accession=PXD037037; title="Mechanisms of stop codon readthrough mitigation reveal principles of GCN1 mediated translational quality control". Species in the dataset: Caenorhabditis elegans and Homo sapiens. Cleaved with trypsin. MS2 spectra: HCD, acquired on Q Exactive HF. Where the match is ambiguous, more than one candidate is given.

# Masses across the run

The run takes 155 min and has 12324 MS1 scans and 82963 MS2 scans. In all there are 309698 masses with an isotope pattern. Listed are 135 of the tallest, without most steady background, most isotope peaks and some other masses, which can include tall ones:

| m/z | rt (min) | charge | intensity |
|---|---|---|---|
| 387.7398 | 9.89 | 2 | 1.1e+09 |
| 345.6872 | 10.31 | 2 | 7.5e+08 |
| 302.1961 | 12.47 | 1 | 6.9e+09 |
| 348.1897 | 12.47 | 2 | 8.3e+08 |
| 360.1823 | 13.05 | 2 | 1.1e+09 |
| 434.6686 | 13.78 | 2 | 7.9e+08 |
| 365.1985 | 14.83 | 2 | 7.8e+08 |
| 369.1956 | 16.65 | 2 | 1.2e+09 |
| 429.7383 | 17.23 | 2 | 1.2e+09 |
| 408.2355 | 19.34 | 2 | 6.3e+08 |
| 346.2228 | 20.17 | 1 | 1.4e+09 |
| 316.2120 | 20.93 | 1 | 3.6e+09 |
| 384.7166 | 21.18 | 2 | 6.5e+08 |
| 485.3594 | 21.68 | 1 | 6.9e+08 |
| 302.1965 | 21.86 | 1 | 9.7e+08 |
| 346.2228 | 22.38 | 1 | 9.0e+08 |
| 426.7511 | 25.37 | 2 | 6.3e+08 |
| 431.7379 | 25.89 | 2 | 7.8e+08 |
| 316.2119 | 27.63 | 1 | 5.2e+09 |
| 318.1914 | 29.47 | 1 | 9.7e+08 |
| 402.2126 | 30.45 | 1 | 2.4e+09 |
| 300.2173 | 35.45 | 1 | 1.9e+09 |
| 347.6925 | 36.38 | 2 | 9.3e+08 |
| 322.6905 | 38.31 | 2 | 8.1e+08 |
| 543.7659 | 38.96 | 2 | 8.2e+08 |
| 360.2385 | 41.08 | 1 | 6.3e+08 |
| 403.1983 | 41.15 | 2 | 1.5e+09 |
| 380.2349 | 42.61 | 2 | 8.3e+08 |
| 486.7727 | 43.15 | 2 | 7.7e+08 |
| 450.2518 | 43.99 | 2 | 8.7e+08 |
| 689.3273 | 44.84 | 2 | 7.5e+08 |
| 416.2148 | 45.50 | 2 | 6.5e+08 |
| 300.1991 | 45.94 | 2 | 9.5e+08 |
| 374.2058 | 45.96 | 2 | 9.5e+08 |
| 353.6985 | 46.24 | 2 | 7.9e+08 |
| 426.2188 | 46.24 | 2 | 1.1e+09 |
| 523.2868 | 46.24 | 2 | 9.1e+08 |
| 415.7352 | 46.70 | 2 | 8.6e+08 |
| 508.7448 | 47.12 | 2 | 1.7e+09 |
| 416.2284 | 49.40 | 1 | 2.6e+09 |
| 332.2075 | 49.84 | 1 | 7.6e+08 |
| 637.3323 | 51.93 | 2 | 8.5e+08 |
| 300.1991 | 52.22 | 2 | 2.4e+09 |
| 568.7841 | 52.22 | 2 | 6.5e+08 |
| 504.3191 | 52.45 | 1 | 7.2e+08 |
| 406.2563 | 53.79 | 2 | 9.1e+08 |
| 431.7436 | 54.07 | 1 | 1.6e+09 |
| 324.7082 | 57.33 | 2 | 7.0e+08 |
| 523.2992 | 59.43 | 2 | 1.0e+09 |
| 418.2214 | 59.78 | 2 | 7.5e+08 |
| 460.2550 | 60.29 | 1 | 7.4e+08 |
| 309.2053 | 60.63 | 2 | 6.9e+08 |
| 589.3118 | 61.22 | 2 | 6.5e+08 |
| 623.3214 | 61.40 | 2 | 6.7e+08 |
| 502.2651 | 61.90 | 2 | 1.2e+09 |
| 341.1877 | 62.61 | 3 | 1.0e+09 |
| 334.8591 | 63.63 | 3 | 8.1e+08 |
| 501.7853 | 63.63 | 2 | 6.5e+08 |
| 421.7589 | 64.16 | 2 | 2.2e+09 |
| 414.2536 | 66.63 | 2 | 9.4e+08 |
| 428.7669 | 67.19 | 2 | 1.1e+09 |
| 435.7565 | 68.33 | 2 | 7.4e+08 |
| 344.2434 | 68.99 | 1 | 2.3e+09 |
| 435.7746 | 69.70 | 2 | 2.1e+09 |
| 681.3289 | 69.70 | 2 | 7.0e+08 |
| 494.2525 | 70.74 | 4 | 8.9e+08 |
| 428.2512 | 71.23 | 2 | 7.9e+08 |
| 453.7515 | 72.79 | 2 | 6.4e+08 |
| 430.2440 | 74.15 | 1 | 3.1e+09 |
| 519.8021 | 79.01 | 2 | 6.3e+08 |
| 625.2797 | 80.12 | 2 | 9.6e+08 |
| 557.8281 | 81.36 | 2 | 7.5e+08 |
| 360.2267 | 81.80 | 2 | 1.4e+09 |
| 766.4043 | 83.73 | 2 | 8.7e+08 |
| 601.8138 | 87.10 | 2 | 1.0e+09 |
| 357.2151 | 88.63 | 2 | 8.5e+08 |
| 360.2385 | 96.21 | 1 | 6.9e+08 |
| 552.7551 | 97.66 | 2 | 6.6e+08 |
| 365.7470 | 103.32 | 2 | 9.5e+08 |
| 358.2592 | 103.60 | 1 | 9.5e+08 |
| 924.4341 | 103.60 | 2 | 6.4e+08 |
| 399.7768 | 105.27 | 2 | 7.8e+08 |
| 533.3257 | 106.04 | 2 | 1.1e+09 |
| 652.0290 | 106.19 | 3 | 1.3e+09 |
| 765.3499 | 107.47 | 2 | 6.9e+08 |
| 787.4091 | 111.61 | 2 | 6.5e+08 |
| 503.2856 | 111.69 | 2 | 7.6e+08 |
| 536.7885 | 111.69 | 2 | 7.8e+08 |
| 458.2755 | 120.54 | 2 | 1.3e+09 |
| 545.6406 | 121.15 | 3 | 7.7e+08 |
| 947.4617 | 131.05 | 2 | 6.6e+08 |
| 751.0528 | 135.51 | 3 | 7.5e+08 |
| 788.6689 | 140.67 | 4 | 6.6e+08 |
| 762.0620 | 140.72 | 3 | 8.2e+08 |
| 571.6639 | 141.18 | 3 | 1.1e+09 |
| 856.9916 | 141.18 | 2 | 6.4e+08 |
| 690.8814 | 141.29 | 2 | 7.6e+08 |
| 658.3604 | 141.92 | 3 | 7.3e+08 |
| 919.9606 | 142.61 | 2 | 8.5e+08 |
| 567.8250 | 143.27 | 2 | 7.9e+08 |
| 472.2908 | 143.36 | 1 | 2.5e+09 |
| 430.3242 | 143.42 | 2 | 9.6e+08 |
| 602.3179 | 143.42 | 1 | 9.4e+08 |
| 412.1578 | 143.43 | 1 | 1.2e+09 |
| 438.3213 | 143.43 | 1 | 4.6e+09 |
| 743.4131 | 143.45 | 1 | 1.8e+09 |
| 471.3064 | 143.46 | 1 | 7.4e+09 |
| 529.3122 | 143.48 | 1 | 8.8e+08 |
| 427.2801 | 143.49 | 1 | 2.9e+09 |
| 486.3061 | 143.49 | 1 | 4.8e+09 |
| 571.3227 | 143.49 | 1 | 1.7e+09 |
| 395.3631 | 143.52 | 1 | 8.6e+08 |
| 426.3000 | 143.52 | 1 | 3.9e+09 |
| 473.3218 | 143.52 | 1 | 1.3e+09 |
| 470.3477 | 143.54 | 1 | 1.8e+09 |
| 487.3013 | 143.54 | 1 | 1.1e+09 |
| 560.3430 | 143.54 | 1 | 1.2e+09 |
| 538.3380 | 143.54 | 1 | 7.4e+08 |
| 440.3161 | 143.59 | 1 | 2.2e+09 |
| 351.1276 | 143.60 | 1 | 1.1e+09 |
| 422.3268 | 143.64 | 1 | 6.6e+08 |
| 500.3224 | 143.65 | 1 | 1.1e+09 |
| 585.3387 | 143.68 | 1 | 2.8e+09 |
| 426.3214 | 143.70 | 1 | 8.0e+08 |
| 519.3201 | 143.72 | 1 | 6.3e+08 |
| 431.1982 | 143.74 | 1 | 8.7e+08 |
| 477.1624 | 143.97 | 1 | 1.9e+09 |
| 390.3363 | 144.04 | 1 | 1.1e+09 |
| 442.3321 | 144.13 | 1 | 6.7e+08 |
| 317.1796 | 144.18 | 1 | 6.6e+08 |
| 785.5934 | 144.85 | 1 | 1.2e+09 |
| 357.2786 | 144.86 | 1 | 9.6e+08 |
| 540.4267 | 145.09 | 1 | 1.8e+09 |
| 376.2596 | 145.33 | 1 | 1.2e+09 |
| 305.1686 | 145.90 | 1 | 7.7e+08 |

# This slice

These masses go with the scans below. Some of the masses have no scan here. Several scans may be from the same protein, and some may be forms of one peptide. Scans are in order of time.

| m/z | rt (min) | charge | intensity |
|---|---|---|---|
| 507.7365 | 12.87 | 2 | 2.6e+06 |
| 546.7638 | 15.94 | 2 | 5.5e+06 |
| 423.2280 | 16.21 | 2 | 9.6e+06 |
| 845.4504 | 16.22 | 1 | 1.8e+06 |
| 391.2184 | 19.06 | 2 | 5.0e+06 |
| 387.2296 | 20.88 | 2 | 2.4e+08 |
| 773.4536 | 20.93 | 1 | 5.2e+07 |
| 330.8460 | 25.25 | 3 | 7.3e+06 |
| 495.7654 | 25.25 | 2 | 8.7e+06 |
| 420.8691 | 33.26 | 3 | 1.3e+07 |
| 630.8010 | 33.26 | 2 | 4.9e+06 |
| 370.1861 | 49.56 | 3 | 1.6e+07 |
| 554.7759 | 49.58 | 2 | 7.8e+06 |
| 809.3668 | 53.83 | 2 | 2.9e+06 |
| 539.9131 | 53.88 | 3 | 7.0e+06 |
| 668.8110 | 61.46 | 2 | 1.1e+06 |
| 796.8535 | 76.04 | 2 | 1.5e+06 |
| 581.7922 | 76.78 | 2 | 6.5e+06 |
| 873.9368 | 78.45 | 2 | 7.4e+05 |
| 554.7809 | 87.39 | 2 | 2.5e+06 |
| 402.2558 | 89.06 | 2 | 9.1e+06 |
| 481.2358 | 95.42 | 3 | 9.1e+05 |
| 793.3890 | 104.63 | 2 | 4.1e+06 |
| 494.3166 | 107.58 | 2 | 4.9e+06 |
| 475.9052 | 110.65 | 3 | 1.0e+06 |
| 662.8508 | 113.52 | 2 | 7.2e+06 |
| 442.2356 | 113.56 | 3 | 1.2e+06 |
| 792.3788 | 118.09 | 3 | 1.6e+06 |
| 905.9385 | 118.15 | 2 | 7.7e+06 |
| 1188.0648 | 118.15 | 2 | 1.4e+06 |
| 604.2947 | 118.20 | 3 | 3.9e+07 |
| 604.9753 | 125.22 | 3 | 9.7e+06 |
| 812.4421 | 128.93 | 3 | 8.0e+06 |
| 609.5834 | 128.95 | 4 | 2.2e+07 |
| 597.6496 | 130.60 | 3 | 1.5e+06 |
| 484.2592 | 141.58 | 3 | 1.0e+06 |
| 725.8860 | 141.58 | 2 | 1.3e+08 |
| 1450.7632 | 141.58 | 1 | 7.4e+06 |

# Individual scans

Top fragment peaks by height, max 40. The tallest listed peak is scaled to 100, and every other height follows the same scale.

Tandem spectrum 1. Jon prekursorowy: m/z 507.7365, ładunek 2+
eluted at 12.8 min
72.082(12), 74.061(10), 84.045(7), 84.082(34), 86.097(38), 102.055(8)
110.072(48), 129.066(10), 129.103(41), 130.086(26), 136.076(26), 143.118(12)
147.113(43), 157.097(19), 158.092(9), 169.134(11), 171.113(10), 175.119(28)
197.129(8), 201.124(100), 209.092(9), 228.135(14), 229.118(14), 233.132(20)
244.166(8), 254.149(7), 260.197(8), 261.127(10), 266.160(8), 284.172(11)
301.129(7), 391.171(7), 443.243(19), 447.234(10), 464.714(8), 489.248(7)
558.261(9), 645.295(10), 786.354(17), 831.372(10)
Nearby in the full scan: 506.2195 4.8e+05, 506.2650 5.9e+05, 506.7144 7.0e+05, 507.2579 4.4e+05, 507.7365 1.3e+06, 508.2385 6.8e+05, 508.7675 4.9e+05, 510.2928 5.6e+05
Match: DIDSHYHK
Reliability: 95%
Lower-ranked matches: none
Source protein: SAP domain-containing ribonucleoprotein (ccar-1, A0A0S4XR43)
Peak labels:
84.082  imm(K-NH3)
86.097  imm(L/I)
110.072  imm(H)
129.103  y1-H2O
130.086  y1-NH3
136.076  imm(Y)
147.113  y1
201.124  a2
229.118  b2
266.160  y2-H2O
284.172  y2
301.129  int. HY
447.234  y3
786.354  y6

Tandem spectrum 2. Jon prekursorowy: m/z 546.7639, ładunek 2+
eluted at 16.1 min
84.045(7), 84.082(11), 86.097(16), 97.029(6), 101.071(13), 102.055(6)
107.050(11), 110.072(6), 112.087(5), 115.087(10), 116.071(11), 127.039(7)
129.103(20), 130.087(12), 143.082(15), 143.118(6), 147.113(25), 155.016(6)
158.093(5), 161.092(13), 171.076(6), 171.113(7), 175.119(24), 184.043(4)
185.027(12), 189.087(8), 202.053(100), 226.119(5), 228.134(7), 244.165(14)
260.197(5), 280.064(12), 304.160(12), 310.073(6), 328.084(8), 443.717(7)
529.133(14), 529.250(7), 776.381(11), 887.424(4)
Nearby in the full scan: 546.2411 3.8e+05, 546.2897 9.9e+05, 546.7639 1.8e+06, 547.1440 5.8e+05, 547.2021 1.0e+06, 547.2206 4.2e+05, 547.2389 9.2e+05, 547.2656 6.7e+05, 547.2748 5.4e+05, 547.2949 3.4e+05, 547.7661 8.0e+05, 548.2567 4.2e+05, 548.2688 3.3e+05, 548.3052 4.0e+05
Match: STQDENSALK
Reliability: 90%
Lower-ranked matches: none
Source protein: SAP domain-containing ribonucleoprotein (ccar-1, A0A0S4XR43)
Peak labels:
84.045  imm(E-H2O)
84.082  imm(K-NH3)
86.097  imm(L/I)
101.071  imm(Q)
102.055  imm(E)
129.103  y1-H2O
130.087  y1-NH3
147.113  y1
161.092  a2
171.076  b2-H2O
189.087  b2
260.197  y2
443.717  y8-H2O 2+
776.381  y7
887.424  y8-NH3

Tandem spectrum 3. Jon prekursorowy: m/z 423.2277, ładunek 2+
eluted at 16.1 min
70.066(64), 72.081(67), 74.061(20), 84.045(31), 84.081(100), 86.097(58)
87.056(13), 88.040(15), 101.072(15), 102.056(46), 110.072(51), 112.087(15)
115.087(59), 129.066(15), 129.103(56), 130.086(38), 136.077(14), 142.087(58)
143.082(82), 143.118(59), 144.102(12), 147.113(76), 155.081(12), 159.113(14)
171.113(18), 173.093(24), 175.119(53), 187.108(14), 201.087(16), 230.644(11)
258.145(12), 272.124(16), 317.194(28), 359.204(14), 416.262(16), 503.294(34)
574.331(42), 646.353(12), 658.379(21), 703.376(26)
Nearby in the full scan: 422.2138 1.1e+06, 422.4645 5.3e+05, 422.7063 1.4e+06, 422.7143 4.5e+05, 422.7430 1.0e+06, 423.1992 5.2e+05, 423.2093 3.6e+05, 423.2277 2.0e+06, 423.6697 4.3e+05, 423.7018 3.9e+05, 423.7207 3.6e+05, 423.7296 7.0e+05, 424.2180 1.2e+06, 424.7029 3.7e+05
Match: AAEASVAAR
Reliability: 99%
Lower-ranked matches: none
Source protein: SAP domain-containing ribonucleoprotein (ccar-1, A0A0S4XR43)
Peak labels:
72.081  imm(V)
84.045  imm(E-H2O)
102.056  imm(E)
112.087  imm(R-NH3)
115.087  a2
143.082  b2
175.119  y1
258.145  int. ASV
272.124  b3
317.194  y3
416.262  y4
503.294  y5
574.331  y6
703.376  y7

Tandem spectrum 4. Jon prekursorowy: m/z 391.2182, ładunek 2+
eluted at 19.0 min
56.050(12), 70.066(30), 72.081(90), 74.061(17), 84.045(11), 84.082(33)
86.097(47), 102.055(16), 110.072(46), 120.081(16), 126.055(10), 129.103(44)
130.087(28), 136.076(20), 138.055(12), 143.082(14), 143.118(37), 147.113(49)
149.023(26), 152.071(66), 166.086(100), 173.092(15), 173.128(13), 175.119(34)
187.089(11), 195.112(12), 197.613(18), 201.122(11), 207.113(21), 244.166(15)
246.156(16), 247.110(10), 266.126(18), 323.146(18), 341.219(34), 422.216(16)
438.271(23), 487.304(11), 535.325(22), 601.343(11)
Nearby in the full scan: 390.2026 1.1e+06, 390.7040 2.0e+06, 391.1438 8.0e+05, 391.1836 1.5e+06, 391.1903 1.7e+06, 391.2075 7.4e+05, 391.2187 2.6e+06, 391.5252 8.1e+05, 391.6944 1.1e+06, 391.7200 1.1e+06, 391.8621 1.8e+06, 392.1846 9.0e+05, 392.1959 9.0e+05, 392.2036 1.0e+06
Match: VM[Oxidation]PPPPK
Reliability: 99%
Lower-ranked matches: none
Source protein: SAP domain-containing ribonucleoprotein (ccar-1, A0A0S4XR43)
Peak labels:
70.066  imm(P)
72.081  imm(V)
84.082  imm(K-NH3)
129.103  y1-H2O
130.087  y1-NH3
147.113  y1
244.166  y2
247.110  b2
341.219  y3
438.271  y4
535.325  y5

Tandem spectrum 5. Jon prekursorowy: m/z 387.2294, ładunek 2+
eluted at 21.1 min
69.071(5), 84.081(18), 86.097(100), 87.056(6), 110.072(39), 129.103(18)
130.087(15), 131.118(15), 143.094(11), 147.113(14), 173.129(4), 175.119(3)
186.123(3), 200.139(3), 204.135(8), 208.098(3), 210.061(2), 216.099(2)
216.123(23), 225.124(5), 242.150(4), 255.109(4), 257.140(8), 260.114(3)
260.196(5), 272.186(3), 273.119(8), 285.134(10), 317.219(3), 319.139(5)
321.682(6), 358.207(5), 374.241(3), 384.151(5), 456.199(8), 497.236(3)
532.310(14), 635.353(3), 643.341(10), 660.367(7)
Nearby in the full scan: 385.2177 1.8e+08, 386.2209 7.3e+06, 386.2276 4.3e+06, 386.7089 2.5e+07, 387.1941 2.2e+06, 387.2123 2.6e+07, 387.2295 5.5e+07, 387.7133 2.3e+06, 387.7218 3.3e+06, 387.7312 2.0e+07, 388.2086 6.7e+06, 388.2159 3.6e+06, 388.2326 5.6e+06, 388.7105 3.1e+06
Match: IQGTNIK
Reliability: 90%
Lower-ranked matches: none
Source protein: Transposase (B0513.4, O45227)
Peak labels:
84.081  imm(K-NH3)
86.097  imm(L/I)
87.056  imm(N)
129.103  y1-H2O
130.087  y1-NH3
147.113  y1
216.099  int. TN
225.124  b2-NH3
242.150  b2
255.109  int. GTN-H2O
260.196  y2
273.119  int. GTN
321.682  y6-H2O 2+
374.241  y3
497.236  b5-NH3
532.310  y5
643.341  y6-NH3
660.367  y6

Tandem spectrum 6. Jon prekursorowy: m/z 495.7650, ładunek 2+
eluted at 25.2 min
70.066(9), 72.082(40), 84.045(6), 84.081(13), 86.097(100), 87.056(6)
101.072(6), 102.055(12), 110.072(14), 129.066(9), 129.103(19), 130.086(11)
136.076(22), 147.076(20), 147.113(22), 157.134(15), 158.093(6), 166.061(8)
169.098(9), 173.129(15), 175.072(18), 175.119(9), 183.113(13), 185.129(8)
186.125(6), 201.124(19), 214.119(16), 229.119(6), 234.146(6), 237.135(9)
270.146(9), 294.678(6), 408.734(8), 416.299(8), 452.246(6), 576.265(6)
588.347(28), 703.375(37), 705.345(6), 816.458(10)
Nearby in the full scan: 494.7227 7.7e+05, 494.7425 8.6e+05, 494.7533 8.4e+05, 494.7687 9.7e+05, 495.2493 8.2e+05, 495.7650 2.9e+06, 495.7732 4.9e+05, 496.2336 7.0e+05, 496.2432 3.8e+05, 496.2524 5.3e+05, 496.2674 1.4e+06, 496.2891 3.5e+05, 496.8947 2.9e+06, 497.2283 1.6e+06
Match: SSLDGDRLK
Reliability: 99%
Lower-ranked matches: none
Source protein: Putative glucosylceramidase 3 (gba-3, G5ECR8)
Peak labels:
84.081  imm(K-NH3)
86.097  imm(L/I)
129.103  y1-H2O
130.086  y1-NH3
147.076  a2
147.113  y1
173.129  int. SL-CO
175.072  b2
183.113  int. SL-H2O
201.124  int. SL
229.119  int. LD
270.146  b3-H2O
294.678  y5 2+
408.734  y7 2+
416.299  y3
452.246  y8 2+
588.347  y5
703.375  y6
816.458  y7

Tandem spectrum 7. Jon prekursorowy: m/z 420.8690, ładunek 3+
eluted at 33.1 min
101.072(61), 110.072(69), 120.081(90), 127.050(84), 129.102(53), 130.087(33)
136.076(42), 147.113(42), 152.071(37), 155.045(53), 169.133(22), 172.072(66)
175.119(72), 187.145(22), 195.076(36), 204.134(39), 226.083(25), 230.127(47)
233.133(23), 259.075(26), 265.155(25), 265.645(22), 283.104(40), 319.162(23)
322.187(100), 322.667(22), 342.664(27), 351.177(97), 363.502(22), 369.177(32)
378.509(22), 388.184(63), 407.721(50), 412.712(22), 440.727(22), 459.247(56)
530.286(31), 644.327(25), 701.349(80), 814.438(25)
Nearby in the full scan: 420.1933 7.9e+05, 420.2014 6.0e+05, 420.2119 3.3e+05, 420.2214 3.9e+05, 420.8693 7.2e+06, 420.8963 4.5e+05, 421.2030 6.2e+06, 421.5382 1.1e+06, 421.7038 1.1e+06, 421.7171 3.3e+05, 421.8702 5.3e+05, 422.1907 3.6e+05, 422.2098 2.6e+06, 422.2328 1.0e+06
Match: GNQM[Oxidation]LGNAHFR
Reliability: 99%
Lower-ranked matches: none
Source protein: Large ribosomal subunit protein eL13 (rpl-13, P91128)
Peak labels:
101.072  imm(Q)
110.072  imm(H)
120.081  imm(F)
155.045  b2-NH3
172.072  b2
175.119  y1
230.127  y3 2+
265.645  y4 2+
283.104  b3-NH3
322.187  y2
322.667  y5 2+
342.664  y6-NH3 2+
351.177  y6 2+
407.721  y7 2+
459.247  y3
530.286  y4
644.327  y5
701.349  y6
814.438  y7

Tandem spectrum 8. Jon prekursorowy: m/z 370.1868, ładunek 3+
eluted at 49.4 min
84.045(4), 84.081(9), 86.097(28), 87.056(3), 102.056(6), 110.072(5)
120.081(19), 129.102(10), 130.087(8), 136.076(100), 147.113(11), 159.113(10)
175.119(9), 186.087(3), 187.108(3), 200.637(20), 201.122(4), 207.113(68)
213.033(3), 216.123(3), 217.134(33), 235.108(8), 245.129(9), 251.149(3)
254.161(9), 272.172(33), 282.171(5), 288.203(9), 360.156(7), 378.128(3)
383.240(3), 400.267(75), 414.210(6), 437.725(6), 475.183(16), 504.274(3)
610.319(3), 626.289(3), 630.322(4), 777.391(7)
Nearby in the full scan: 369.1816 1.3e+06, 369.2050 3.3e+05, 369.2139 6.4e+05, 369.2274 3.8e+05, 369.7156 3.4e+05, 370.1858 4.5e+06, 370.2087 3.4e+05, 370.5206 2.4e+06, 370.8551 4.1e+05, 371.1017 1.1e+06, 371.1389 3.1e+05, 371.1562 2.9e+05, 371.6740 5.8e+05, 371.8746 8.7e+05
Match: AYPFDDPRK
Reliability: 99%
Lower-ranked matches: none
Source protein: NADH dehydrogenase [ubiquinone] 1 beta subcomplex subunit 8, mitochondrial (ndub-8, Q9XWJ5)
Peak labels:
84.081  imm(K-NH3)
120.081  imm(F)
129.102  y1-H2O
130.087  y1-NH3
136.076  imm(Y)
147.113  y1
200.637  y3 2+
207.113  a2
217.134  int. PF-CO
235.108  b2
245.129  int. PF
254.161  int. PR
360.156  int. PFD
378.128  int. FDD
383.240  y3-NH3
400.267  y3
437.725  y7 2+
475.183  int. PFDD
630.322  y5
777.391  y6

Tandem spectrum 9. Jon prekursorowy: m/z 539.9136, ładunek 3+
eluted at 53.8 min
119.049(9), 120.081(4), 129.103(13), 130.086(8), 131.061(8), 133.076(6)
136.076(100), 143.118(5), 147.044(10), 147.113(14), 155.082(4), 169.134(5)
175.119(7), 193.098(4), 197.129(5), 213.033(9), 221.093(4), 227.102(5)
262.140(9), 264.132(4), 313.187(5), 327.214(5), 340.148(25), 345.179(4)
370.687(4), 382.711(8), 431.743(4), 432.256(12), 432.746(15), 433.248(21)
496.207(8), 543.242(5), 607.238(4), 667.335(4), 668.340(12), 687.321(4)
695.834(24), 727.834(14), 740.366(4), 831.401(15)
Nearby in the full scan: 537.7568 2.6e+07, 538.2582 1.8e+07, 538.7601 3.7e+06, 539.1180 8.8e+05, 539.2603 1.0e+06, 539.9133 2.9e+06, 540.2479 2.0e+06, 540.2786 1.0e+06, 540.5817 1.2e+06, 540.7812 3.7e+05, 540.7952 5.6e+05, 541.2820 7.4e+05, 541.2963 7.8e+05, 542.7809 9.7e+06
Match: YGLRPEDYQSM[Oxidation]DK
Reliability: 99%
Lower-ranked matches: none
Source protein: NADH dehydrogenase [ubiquinone] 1 beta subcomplex subunit 8, mitochondrial (ndub-8, Q9XWJ5)
Peak labels:
129.103  y1-H2O
130.086  y1-NH3
136.076  imm(Y)
147.113  y1
193.098  a2
221.093  b2
227.102  int. PE
262.140  y2
327.214  int. GLR
345.179  y3-CH4SO
496.207  y4
607.238  y5-NH3
695.834  y12-CH4SO 2+
727.834  y12 2+
831.401  b7

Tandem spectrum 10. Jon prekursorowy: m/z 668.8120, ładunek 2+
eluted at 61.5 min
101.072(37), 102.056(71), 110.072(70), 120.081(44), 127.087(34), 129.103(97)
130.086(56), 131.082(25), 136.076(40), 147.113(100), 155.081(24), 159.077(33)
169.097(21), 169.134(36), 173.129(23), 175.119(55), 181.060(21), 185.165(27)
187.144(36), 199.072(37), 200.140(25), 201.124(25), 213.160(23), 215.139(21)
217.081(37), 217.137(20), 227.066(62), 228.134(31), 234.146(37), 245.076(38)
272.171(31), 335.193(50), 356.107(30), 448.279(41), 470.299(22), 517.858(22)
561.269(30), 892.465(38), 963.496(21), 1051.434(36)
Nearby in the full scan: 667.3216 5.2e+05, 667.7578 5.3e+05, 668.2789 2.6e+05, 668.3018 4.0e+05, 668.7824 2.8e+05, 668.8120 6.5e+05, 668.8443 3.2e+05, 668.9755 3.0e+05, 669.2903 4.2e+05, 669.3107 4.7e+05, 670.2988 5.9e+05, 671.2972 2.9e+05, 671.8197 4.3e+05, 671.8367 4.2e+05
Match: EDEADDTILTSK
Reliability: 99%
Lower-ranked matches: none
Source protein: RING-type domain-containing protein (CELE_T20F5.6, P91482)
Peak labels:
102.056  a1
129.103  y1-H2O
130.086  y1-NH3
147.113  y1
217.081  a2
227.066  b2-H2O
234.146  y2
245.076  b2
335.193  y3
356.107  b3-H2O
448.279  y4
892.465  y8
963.496  y9

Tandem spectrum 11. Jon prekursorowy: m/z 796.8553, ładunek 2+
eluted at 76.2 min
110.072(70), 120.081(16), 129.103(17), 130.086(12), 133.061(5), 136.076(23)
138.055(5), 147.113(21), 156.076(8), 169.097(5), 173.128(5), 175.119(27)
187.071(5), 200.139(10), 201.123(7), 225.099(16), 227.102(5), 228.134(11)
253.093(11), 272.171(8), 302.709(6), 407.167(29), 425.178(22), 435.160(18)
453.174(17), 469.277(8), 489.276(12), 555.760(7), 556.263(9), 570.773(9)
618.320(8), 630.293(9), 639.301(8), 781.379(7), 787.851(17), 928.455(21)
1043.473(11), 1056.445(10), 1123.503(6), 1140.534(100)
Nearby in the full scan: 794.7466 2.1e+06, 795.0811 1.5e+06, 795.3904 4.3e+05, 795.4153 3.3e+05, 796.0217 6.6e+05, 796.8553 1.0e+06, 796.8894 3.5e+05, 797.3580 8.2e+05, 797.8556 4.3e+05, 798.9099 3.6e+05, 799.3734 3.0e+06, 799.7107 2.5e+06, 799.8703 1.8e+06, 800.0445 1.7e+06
Match: EADHPDFYESLNR
Reliability: 99%
Lower-ranked matches: none
Source protein: RING-type domain-containing protein (CELE_T20F5.6, P91482)
Peak labels:
110.072  imm(H)
120.081  imm(F)
136.076  imm(Y)
173.128  int. SL-CO
175.119  y1
187.071  int. AD
200.139  int. LN-CO
201.123  int. SL
225.099  int. DH-CO
228.134  int. LN
253.093  int. DH
425.178  a4
435.160  b4-H2O
453.174  b4
489.276  y4
570.773  y9 2+
618.320  y5
630.293  y10-H2O 2+
639.301  y10 2+
781.379  y6
787.851  precursor-H2O 2+
928.455  y7
1043.473  y8
1123.503  y9-NH3
1140.534  y9

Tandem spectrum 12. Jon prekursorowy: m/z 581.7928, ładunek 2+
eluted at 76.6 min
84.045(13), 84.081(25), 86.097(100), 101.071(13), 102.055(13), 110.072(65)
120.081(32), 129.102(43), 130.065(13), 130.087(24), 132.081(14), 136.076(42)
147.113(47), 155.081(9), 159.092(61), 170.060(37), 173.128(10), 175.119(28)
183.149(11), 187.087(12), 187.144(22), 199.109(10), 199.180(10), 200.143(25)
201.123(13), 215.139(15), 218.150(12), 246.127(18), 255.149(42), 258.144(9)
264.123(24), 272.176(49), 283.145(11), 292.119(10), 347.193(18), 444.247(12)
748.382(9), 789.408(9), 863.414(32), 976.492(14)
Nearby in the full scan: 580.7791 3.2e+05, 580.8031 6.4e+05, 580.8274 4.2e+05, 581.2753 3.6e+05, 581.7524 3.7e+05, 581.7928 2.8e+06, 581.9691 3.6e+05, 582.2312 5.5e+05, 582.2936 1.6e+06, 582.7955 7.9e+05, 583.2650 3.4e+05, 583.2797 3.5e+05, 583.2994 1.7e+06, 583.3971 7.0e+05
Match: WLDSNSLAEK
Reliability: 99%
Lower-ranked matches: none
Source protein: Heat shock protein 70 (CELE_F44E5.4, G5ECU5)
Peak labels:
84.045  imm(E-H2O)
84.081  imm(K-NH3)
86.097  imm(L/I)
102.055  imm(E)
129.102  y1-H2O
130.087  y1-NH3
147.113  y1
159.092  imm(W)
258.144  y2-H2O
272.176  a2
347.193  y3
748.382  y7
863.414  y8
976.492  y9

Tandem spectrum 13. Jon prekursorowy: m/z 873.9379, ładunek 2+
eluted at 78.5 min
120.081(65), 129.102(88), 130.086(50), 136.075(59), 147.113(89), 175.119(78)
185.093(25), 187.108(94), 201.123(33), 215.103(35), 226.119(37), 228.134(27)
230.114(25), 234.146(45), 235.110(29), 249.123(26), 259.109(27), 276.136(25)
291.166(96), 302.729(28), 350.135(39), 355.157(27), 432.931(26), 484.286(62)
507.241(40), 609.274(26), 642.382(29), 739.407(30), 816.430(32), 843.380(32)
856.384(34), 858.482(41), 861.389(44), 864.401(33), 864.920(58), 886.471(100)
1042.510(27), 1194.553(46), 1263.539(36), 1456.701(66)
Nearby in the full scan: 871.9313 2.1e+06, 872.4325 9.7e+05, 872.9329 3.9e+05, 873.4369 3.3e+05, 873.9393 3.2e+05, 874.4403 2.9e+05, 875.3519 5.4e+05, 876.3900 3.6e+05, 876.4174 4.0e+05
Match: DVLRPSAFPQETDGSK
Reliability: 99%
Lower-ranked matches: none
Source protein: RING-type domain-containing protein (CELE_T20F5.6, P91482)
Peak labels:
120.081  imm(F)
129.102  y1-H2O
130.086  y1-NH3
147.113  y1
185.093  int. PS
187.108  a2
215.103  b2
226.119  int. PQ
234.146  y2
291.166  y3
484.286  b4
507.241  y5
739.407  b7
816.430  y15 2+
843.380  y8-H2O
858.482  a8
861.389  y8
864.920  precursor-H2O 2+
886.471  b8
1456.701  b13

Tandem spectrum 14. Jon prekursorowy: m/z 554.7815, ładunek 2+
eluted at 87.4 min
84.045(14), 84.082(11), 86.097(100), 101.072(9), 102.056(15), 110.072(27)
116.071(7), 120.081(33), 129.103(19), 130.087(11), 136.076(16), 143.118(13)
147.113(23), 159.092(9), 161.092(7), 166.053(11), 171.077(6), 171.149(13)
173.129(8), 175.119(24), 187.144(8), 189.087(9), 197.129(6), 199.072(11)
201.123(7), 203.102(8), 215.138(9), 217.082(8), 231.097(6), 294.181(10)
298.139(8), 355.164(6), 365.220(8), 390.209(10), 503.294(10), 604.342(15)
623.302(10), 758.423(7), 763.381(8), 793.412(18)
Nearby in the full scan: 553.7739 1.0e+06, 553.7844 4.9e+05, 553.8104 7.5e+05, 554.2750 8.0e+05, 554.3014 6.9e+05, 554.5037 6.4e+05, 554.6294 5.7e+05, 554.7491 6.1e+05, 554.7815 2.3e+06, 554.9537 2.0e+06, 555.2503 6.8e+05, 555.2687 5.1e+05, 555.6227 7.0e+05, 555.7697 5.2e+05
Match: ESVGIEEAFK
Reliability: 99%
Lower-ranked matches: none
Source protein: Ras-related protein Rab (glo-1, G5EBF0)
Peak labels:
84.045  imm(E-H2O)
84.082  imm(K-NH3)
86.097  imm(L/I)
102.056  a1
120.081  imm(F)
129.103  y1-H2O
130.087  y1-NH3
147.113  y1
189.087  a2
199.072  b2-H2O
217.082  b2
294.181  y2
298.139  b3-H2O
355.164  b4-H2O
365.220  y3
623.302  y5
793.412  y7

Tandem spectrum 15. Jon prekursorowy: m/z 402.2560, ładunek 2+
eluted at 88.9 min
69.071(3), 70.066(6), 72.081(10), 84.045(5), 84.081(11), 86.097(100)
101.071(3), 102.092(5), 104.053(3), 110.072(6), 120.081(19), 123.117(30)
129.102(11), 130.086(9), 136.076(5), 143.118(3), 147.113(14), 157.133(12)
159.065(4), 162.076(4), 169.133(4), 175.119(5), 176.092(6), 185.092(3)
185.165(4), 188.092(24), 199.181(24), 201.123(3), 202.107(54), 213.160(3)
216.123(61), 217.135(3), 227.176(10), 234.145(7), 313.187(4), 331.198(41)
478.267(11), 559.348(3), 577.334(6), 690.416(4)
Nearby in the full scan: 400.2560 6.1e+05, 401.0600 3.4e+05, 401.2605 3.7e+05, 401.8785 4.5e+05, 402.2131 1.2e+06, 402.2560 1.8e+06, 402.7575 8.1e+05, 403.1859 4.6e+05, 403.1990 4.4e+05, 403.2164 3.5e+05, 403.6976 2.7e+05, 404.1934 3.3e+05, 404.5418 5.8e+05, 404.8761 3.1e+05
Match: ILVFPSK
Reliability: 98%
Lower-ranked matches: none
Source protein: SAP domain-containing ribonucleoprotein (ccar-1, A0A0S4XR43)
Peak labels:
70.066  imm(P)
72.081  imm(V)
84.081  imm(K-NH3)
86.097  imm(L/I)
120.081  imm(F)
129.102  y1-H2O
130.086  y1-NH3
147.113  y1
185.092  int. PS
185.165  int. LV-CO
199.181  a2
213.160  int. LV
227.176  b2
234.145  y2
313.187  y3-H2O
331.198  y3
478.267  y4
577.334  y5
690.416  y6

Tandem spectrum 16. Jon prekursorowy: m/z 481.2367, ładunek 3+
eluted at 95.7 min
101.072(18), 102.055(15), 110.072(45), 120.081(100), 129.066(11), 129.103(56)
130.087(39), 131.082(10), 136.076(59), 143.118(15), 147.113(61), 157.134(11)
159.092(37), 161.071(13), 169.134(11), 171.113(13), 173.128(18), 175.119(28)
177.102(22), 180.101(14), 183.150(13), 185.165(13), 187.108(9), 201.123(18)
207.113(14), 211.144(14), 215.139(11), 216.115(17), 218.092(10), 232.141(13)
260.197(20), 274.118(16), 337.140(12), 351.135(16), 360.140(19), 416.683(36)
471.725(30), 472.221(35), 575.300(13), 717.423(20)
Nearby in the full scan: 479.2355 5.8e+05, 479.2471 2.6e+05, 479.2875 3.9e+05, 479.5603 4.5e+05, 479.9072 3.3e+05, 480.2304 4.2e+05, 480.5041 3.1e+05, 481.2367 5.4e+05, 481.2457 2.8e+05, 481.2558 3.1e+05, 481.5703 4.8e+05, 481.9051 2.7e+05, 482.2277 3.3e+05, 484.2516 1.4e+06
Match: QPM[Oxidation]FYALGHFSK
Reliability: 60%
Lower-ranked matches: none
Source protein: Putative glucosylceramidase 3 (gba-3, G5ECR8), if the peptide is right
Peak labels:
101.072  a1
110.072  imm(H)
120.081  imm(F)
129.103  y1-H2O
130.087  y1-NH3
136.076  imm(Y)
147.113  y1
575.300  y5

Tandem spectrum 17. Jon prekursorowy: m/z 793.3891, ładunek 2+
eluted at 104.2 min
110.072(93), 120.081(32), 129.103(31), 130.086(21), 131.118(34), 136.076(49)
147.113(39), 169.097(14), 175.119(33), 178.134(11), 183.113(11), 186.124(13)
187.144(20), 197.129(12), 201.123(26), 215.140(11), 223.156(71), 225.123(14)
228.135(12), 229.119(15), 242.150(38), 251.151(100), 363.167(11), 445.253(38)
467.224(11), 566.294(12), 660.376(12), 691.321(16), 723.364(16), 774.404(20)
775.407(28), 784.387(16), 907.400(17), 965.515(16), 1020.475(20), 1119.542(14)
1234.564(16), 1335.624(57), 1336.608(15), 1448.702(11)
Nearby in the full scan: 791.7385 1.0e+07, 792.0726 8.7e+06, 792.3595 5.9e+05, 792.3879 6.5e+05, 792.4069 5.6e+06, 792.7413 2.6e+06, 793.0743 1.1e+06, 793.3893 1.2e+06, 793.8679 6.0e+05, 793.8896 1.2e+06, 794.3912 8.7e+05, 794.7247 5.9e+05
Match: HLTDVLTDMDGNVR
Reliability: 99%
Lower-ranked matches: none
Source protein: SAP domain-containing ribonucleoprotein (ccar-1, A0A0S4XR43)
Peak labels:
110.072  imm(H)
175.119  y1
187.144  int. LT-CO
197.129  int. LT-H2O
215.140  int. LT
223.156  a2
251.151  b2
445.253  y4
467.224  b4
566.294  b5
691.321  y6
784.387  precursor-H2O 2+
907.400  y8
1020.475  y9
1119.542  y10
1234.564  y11
1335.624  y12
1448.702  y13

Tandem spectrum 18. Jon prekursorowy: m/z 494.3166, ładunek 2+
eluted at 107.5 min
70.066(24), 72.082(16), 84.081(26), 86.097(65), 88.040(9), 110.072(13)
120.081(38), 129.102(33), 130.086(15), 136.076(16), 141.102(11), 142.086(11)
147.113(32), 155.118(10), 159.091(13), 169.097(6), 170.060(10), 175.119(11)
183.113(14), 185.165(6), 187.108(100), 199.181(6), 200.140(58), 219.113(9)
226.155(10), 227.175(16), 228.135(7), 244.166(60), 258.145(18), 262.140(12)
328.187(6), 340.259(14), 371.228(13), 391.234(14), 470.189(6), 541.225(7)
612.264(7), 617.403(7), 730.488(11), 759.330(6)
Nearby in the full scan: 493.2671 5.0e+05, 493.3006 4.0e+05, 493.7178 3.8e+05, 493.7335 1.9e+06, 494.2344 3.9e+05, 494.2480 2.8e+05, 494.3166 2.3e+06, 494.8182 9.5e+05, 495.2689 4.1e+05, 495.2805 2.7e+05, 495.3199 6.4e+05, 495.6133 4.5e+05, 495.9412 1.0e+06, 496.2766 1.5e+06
Match: AK[Carboxymethyl]LILFPK
Reliability: 70%
Lower-ranked matches: none
Source protein: Large ribosomal subunit protein eL13 (rpl-13, P91128), if the peptide is right
Peak labels:
70.066  imm(P)
84.081  imm(K-NH3)
86.097  imm(L/I)
120.081  imm(F)
129.102  y1-H2O
130.086  y1-NH3
147.113  y1
226.155  y2-H2O
244.166  y2
258.145  b2
340.259  int. LIL
371.228  b3
391.234  y3
617.403  y5
730.488  y6

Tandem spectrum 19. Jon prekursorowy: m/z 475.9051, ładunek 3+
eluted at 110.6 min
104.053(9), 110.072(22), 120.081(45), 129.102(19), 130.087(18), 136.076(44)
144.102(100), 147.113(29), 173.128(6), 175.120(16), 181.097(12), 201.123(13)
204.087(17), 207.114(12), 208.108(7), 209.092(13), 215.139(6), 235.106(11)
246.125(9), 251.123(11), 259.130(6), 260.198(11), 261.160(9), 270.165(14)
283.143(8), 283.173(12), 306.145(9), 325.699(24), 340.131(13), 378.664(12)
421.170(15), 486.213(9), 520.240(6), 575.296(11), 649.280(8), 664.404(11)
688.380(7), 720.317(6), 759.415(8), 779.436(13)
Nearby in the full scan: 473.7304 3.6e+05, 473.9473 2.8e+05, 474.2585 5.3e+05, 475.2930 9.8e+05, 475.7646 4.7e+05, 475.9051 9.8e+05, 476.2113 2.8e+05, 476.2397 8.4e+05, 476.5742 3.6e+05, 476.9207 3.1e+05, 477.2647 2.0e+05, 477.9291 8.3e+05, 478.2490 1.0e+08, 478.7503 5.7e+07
Match: QPMFYALGHFSK
Reliability: 90%
Lower-ranked matches: none
Source protein: Putative glucosylceramidase 3 (gba-3, G5ECR8)
Peak labels:
104.053  imm(M)
110.072  imm(H)
120.081  imm(F)
129.102  y1-H2O
130.087  y1-NH3
136.076  imm(Y)
147.113  y1
207.114  int. YA-CO
208.108  b2-H2O
209.092  b2-NH3
235.106  int. YA
251.123  y4-NH3 2+
340.131  b3-NH3
486.213  b4-H2O
575.296  y5
649.280  b5-H2O
688.380  y6
720.317  b6-H2O
759.415  y7

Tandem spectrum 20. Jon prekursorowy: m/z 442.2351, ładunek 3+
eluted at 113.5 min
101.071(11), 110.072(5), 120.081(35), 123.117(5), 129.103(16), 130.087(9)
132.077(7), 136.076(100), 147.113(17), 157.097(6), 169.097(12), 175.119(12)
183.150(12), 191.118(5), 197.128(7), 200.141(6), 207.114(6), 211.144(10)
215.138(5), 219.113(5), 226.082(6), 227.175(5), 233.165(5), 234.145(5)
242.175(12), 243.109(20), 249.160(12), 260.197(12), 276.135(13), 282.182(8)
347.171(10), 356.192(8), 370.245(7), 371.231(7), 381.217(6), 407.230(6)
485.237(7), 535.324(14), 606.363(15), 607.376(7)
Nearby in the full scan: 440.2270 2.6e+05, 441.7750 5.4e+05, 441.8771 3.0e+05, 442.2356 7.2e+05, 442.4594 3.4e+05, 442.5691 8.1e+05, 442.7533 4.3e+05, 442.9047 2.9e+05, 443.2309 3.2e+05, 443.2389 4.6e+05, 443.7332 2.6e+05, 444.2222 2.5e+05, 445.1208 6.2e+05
Match: NQLEAYAFQIK
Reliability: 99%
Lower-ranked matches: none
Source protein: Heat shock protein 70 (CELE_F44E5.4, G5ECU5)
Peak labels:
101.071  imm(Q)
120.081  imm(F)
129.103  y1-H2O
130.087  y1-NH3
136.076  imm(Y)
147.113  y1
191.118  int. AF-CO
219.113  int. AF
226.082  b2-NH3
243.109  b2
260.197  y2
276.135  int. FQ
347.171  int. AFQ
356.192  b3
370.245  y3-H2O
371.231  y3-NH3
485.237  b4
535.324  y4
606.363  y5

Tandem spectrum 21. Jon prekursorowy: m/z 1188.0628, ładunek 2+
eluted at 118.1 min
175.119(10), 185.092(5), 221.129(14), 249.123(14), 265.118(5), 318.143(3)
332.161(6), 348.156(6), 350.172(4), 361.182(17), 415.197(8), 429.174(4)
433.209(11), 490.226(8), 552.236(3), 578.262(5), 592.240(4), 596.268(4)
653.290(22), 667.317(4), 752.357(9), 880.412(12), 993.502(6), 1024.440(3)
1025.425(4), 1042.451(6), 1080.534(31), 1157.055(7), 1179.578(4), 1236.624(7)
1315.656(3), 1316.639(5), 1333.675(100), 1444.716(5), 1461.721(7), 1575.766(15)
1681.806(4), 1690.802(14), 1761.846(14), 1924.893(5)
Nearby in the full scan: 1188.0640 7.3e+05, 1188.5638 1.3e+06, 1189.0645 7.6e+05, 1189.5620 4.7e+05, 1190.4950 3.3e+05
Match: TFTTYADNQPGVSIQVYEGER
Reliability: 99%
Lower-ranked matches: none
Source protein: Heat shock protein 70 (CELE_F44E5.4, G5ECU5)
Peak labels:
175.119  y1
221.129  a2
249.123  b2
265.118  int. TY
332.161  b3-H2O
350.172  b3
361.182  y3
429.174  int. ADNQ
433.209  b4-H2O
490.226  y4
596.268  b5-H2O
653.290  y5
752.357  y6
880.412  y7
993.502  y8
1024.440  b9-H2O
1025.425  b9-NH3
1042.451  b9
1080.534  y9
1236.624  y11
1315.656  y12-H2O
1316.639  y12-NH3
1333.675  y12
1444.716  y13-NH3
1461.721  y13
1575.766  y14
1690.802  y15
1761.846  y16
1924.893  y17

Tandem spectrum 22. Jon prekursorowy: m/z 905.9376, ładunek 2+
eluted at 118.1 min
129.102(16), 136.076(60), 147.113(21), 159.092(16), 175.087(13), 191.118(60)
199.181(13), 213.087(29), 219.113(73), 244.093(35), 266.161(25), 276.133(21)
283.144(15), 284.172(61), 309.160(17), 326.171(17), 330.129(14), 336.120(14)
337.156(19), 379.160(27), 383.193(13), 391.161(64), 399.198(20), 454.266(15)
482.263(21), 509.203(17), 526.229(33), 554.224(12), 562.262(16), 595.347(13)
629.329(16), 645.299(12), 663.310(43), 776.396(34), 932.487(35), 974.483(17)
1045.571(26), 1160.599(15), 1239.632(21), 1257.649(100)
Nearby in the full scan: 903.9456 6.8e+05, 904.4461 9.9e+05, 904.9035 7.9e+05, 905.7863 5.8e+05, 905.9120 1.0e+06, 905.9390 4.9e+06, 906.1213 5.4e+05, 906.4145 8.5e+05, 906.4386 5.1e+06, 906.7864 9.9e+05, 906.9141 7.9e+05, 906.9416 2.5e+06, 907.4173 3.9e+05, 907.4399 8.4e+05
Match: FAGDYPDLGVITYDHK
Reliability: 99%
Lower-ranked matches: none
Source protein: NADH dehydrogenase [ubiquinone] 1 beta subcomplex subunit 8, mitochondrial (ndub-8, Q9XWJ5)
Peak labels:
129.102  y1-H2O
136.076  imm(Y)
147.113  y1
191.118  a2
213.087  int. PD
219.113  b2
244.093  int. AGD
266.161  y2-H2O
276.133  b3
284.172  y2
326.171  int. PDL
336.120  int. GDY
383.193  int. PDLG
391.161  b4
399.198  y3
482.263  int. PDLGV
526.229  a5
554.224  b5
562.262  y4
595.347  int. PDLGVI
629.329  y11 2+
645.299  y5-H2O
663.310  y5
776.396  y6
932.487  y8
1045.571  y9
1160.599  y10
1239.632  y11-H2O
1257.649  y11

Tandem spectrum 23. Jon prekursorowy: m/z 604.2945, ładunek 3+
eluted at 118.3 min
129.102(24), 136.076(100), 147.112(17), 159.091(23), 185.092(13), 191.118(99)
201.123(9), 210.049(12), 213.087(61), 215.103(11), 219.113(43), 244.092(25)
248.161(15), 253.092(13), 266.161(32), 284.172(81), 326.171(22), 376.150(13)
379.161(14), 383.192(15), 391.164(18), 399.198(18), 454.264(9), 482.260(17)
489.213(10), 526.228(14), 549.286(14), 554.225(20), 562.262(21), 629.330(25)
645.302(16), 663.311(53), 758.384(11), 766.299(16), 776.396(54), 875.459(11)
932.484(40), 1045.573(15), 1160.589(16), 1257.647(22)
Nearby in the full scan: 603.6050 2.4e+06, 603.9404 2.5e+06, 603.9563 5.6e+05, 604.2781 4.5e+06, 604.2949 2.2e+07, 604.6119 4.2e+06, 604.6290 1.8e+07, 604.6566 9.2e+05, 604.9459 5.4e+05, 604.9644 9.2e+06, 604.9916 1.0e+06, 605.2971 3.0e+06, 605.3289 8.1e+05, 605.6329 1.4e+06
The same neutral mass as scan 22, at another charge and at about the same time. The peaks in common include scan 22's y4, y5, y6, y8, y9, y10, y11 and y11 2+.
Match: FAGDYPDLGVITYDHK
Reliability: 99%
Lower-ranked matches: none
Source protein: NADH dehydrogenase [ubiquinone] 1 beta subcomplex subunit 8, mitochondrial (ndub-8, Q9XWJ5)
Peak labels:
129.102  y1-H2O
136.076  imm(Y)
147.112  y1
185.092  int. PD-CO
191.118  a2
213.087  int. PD
219.113  b2
244.092  int. AGD
253.092  int. DH
266.161  y2-H2O
284.172  y2
326.171  int. PDL
376.150  int. DYP
383.192  int. PDLG
391.164  b4
399.198  y3
482.260  int. PDLGV
526.228  a5
554.225  b5
562.262  y4
629.330  y11 2+
645.302  y5-H2O
663.311  y5
758.384  y6-H2O
766.299  b7
776.396  y6
875.459  y7
932.484  y8
1045.573  y9
1160.589  y10
1257.647  y11

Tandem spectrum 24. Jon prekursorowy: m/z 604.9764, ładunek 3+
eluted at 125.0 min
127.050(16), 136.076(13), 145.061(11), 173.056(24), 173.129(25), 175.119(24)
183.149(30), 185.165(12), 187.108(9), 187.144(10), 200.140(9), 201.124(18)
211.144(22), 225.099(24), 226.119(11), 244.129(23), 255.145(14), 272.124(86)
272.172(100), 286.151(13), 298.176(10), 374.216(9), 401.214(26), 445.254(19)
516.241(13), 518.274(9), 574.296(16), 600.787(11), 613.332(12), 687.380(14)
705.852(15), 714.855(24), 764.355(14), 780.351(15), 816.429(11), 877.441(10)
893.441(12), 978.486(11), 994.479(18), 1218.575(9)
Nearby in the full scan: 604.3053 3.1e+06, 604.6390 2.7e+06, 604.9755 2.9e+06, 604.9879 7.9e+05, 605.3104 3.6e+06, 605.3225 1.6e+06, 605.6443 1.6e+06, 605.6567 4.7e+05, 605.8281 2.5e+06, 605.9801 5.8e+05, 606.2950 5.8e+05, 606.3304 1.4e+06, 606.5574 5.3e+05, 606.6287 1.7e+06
Match: GDVLPLSH[Oxidation]TITFDEPR
Reliability: 65%
Lower-ranked matches: none
Source protein: Large ribosomal subunit protein eL13 (rpl-13, P91128), if the peptide is right
Peak labels:
145.061  a2
173.056  b2
173.129  int. LS-CO
175.119  y1
183.149  int. LP-CO
201.124  int. LS
211.144  int. LP
244.129  a3
255.145  y2-NH3
272.124  b3
272.172  y2
298.176  int. PLS
401.214  y3
516.241  y4
600.787  y10-H2O 2+
705.852  y12-H2O 2+
714.855  y12 2+
764.355  y6
877.441  y7
978.486  y8
1218.575  y10

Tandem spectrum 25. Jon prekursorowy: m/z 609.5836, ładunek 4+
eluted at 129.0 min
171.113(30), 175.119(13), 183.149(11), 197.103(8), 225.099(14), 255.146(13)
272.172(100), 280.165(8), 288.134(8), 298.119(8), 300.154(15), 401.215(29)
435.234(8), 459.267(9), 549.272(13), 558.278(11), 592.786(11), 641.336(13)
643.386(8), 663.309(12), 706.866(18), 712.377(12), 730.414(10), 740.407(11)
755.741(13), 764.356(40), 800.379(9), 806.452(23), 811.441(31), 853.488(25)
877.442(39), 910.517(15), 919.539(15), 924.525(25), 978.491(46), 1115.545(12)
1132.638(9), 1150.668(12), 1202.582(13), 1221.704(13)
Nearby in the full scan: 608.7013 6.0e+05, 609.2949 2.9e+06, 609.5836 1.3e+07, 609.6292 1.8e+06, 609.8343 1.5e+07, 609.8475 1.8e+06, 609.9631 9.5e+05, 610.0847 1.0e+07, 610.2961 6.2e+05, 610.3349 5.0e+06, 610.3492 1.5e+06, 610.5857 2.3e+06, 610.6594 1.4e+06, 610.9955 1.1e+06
Match: VAAQLRGDVLPLSHTITFDEPR
Reliability: 99%
Lower-ranked matches: none
Source protein: Large ribosomal subunit protein eL13 (rpl-13, P91128)
Peak labels:
171.113  b2
175.119  y1
197.103  int. SH-CO
225.099  int. SH
255.146  y2-NH3
272.172  y2
401.215  y3
435.234  int. PLSH
549.272  y9-H2O 2+
558.278  y9 2+
592.786  y10-H2O 2+
663.309  y5
706.866  y12 2+
755.741  y20 3+
764.356  y6
811.441  b8
877.442  y7
910.517  b9
978.491  y8
1115.545  y9
1202.582  y10
Likely interfering peptide: DAIIYALGVGAR [z=2] - b3 300.154, y5 459.267, y7 643.386, y8 806.452, y9 919.539

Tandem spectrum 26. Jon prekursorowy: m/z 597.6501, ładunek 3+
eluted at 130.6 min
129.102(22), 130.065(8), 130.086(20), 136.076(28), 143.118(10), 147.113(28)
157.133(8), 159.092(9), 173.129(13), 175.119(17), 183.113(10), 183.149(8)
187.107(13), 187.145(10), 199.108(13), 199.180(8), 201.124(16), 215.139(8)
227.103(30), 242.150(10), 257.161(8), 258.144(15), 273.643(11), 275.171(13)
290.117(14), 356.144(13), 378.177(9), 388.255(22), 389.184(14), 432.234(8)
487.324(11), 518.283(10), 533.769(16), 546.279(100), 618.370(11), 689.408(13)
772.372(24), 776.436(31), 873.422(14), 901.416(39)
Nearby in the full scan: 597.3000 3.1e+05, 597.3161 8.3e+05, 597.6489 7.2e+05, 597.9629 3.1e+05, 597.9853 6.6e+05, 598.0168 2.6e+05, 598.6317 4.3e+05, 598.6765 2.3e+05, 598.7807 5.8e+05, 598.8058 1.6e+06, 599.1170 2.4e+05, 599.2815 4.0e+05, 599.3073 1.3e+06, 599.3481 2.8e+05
Match: RQFNPEEISAMVLQK as its M+1 isotope
Reliability: 99%
Lower-ranked matches: none
Source protein: Heat shock protein 70 (CELE_F44E5.4, G5ECU5)
Peak labels:
129.102  y1-H2O
130.086  y1-NH3
147.113  y1
173.129  int. IS-CO
183.113  int. IS-H2O
199.108  int. PE-CO
201.124  int. IS
227.103  int. PE
242.150  int. LQ
257.161  y2-H2O
258.144  y2-NH3
273.643  b4 2+
275.171  y2
290.117  int. SAM
356.144  int. PEE
378.177  b6-NH3 2+
388.255  y3
389.184  int. SAMV
432.234  b3
487.324  y4
518.283  a4
546.279  b4
618.370  y5
689.408  y6
772.372  b6
776.436  y7
873.422  a7
901.416  b7

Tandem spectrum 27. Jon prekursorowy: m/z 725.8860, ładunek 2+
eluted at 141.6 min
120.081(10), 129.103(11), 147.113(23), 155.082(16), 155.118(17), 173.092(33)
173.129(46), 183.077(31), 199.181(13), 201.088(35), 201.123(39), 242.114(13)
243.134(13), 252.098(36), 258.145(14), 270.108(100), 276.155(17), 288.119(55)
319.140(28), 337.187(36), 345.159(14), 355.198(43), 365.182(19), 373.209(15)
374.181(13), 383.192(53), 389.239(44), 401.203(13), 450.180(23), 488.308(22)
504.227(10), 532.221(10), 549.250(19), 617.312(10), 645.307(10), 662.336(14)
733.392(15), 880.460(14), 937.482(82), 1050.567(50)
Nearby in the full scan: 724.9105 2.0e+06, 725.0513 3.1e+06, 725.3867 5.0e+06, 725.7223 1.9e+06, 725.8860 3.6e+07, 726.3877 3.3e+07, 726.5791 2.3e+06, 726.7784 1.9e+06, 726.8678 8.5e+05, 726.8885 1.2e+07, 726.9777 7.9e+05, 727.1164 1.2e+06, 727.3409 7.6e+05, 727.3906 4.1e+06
Match: EASIIGFNMVLEK
Reliability: 99%
Lower-ranked matches: none
Source protein: Transposase (B0513.4, O45227)
Peak labels:
120.081  imm(F)
129.103  y1-H2O
147.113  y1
173.092  a2
173.129  int. SI-CO
183.077  b2-H2O
201.088  b2
201.123  int. SI
243.134  int. LE
258.145  y2-H2O
270.108  b3-H2O
276.155  y2
288.119  b3
319.140  int. GFN
345.159  int. NMV
373.209  a4
383.192  b4-H2O
389.239  y3
401.203  b4
450.180  int. GFNM
488.308  y4
733.392  y6
880.460  y7
937.482  y8
1050.567  y9

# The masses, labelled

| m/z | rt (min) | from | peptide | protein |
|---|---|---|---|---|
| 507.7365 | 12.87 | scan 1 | DIDSHYHK | ccar-1 |
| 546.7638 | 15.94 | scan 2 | STQDENSALK | ccar-1 |
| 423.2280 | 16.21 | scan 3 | AAEASVAAR | ccar-1 |
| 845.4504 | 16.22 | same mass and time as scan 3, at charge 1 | AAEASVAAR | ccar-1 |
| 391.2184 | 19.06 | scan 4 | VM[Oxidation]PPPPK | ccar-1 |
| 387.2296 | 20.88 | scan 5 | IQGTNIK | Transposase (O45227) |
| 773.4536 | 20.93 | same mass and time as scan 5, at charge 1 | IQGTNIK | Transposase (O45227) |
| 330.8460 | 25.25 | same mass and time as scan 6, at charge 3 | SSLDGDRLK | gba-3 |
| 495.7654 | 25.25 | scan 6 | SSLDGDRLK | gba-3 |
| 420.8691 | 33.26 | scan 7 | GNQM[Oxidation]LGNAHFR | rpl-13 |
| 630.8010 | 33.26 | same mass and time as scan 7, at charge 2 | GNQM[Oxidation]LGNAHFR | rpl-13 |
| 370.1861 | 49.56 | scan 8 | AYPFDDPRK | ndub-8 |
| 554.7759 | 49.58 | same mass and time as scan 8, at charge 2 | AYPFDDPRK | ndub-8 |
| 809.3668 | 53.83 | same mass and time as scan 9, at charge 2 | YGLRPEDYQSM[Oxidation]DK | ndub-8 |
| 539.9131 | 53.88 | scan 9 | YGLRPEDYQSM[Oxidation]DK | ndub-8 |
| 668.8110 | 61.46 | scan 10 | EDEADDTILTSK | RING-type domain-containing protein (P91482) |
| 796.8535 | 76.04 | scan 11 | EADHPDFYESLNR | RING-type domain-containing protein (P91482) |
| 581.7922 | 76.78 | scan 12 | WLDSNSLAEK | Heat shock protein 70 (G5ECU5) |
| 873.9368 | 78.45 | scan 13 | DVLRPSAFPQETDGSK | RING-type domain-containing protein (P91482) |
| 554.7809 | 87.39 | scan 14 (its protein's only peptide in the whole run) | ESVGIEEAFK | glo-1 (rests on one peptide) |
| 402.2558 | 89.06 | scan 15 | ILVFPSK | ccar-1 |
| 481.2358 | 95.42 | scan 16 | QPM[Oxidation]FYALGHFSK (uncertain) | gba-3, if the peptide is right |
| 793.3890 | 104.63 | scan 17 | HLTDVLTDMDGNVR | ccar-1 |
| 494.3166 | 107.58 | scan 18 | AK[Carboxymethyl]LILFPK (uncertain) | rpl-13, if the peptide is right |
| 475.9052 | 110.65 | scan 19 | QPMFYALGHFSK | gba-3 |
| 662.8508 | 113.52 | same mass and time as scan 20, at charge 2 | NQLEAYAFQIK | Heat shock protein 70 (G5ECU5) |
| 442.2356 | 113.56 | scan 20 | NQLEAYAFQIK | Heat shock protein 70 (G5ECU5) |
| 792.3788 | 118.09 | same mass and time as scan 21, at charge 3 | TFTTYADNQPGVSIQVYEGER | Heat shock protein 70 (G5ECU5) |
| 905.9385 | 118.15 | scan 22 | FAGDYPDLGVITYDHK | ndub-8 |
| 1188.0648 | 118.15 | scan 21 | TFTTYADNQPGVSIQVYEGER | Heat shock protein 70 (G5ECU5) |
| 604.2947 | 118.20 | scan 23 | FAGDYPDLGVITYDHK | ndub-8 |
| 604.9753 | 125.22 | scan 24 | GDVLPLSH[Oxidation]TITFDEPR (uncertain) | rpl-13, if the peptide is right |
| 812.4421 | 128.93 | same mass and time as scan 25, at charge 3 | VAAQLRGDVLPLSHTITFDEPR | rpl-13 |
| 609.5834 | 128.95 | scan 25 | VAAQLRGDVLPLSHTITFDEPR | rpl-13 |
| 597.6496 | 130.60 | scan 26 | RQFNPEEISAMVLQK as its M+1 isotope | Heat shock protein 70 (G5ECU5) |
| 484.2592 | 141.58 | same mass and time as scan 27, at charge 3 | EASIIGFNMVLEK | Transposase (O45227) |
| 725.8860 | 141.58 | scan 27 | EASIIGFNMVLEK | Transposase (O45227) |
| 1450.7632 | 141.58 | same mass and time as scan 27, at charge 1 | EASIIGFNMVLEK | Transposase (O45227) |

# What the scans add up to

- Scans 1, 2, 3, 4, 15 and 17: 6 peptides of SAP domain-containing ribonucleoprotein (ccar-1, A0A0S4XR43). These scans cover residues 692-700, 780-786, 973-986, 1088-1095, 1109-1118 and 1138-1144 of its 1215 residues.
- Scans 5 and 27: 2 peptides of Transposase (B0513.4, O45227). These scans cover residues 88-107 of its 120 residues.
- Scans 6 and 19: 2 peptides of Putative glucosylceramidase 3 (gba-3, G5ECR8). These scans cover residues 65-73 and 437-448 of its 522 residues. Scan 16 may belong here too.
- Scans 7 and 25: 2 peptides of Large ribosomal subunit protein eL13 (rpl-13, P91128). These scans cover residues 5-15 and 146-167 of its 207 residues. Scans 18 and 24 may belong here too.
- Scans 8, 9, 22 and 23: 3 peptides of NADH dehydrogenase [ubiquinone] 1 beta subcomplex subunit 8, mitochondrial (ndub-8, Q9XWJ5). These scans cover residues 73-85, 91-106 and 196-204 of its 215 residues.
- Scans 10, 11 and 13: 3 peptides of RING-type domain-containing protein (CELE_T20F5.6, P91482). These scans cover residues 96-107, 324-336 and 373-388 of its 794 residues.
- Scans 12, 20, 21 and 26: 4 peptides of Heat shock protein 70 (CELE_F44E5.4, G5ECU5). These scans cover residues 112-126, 428-448, 541-551 and 579-588 of its 645 residues.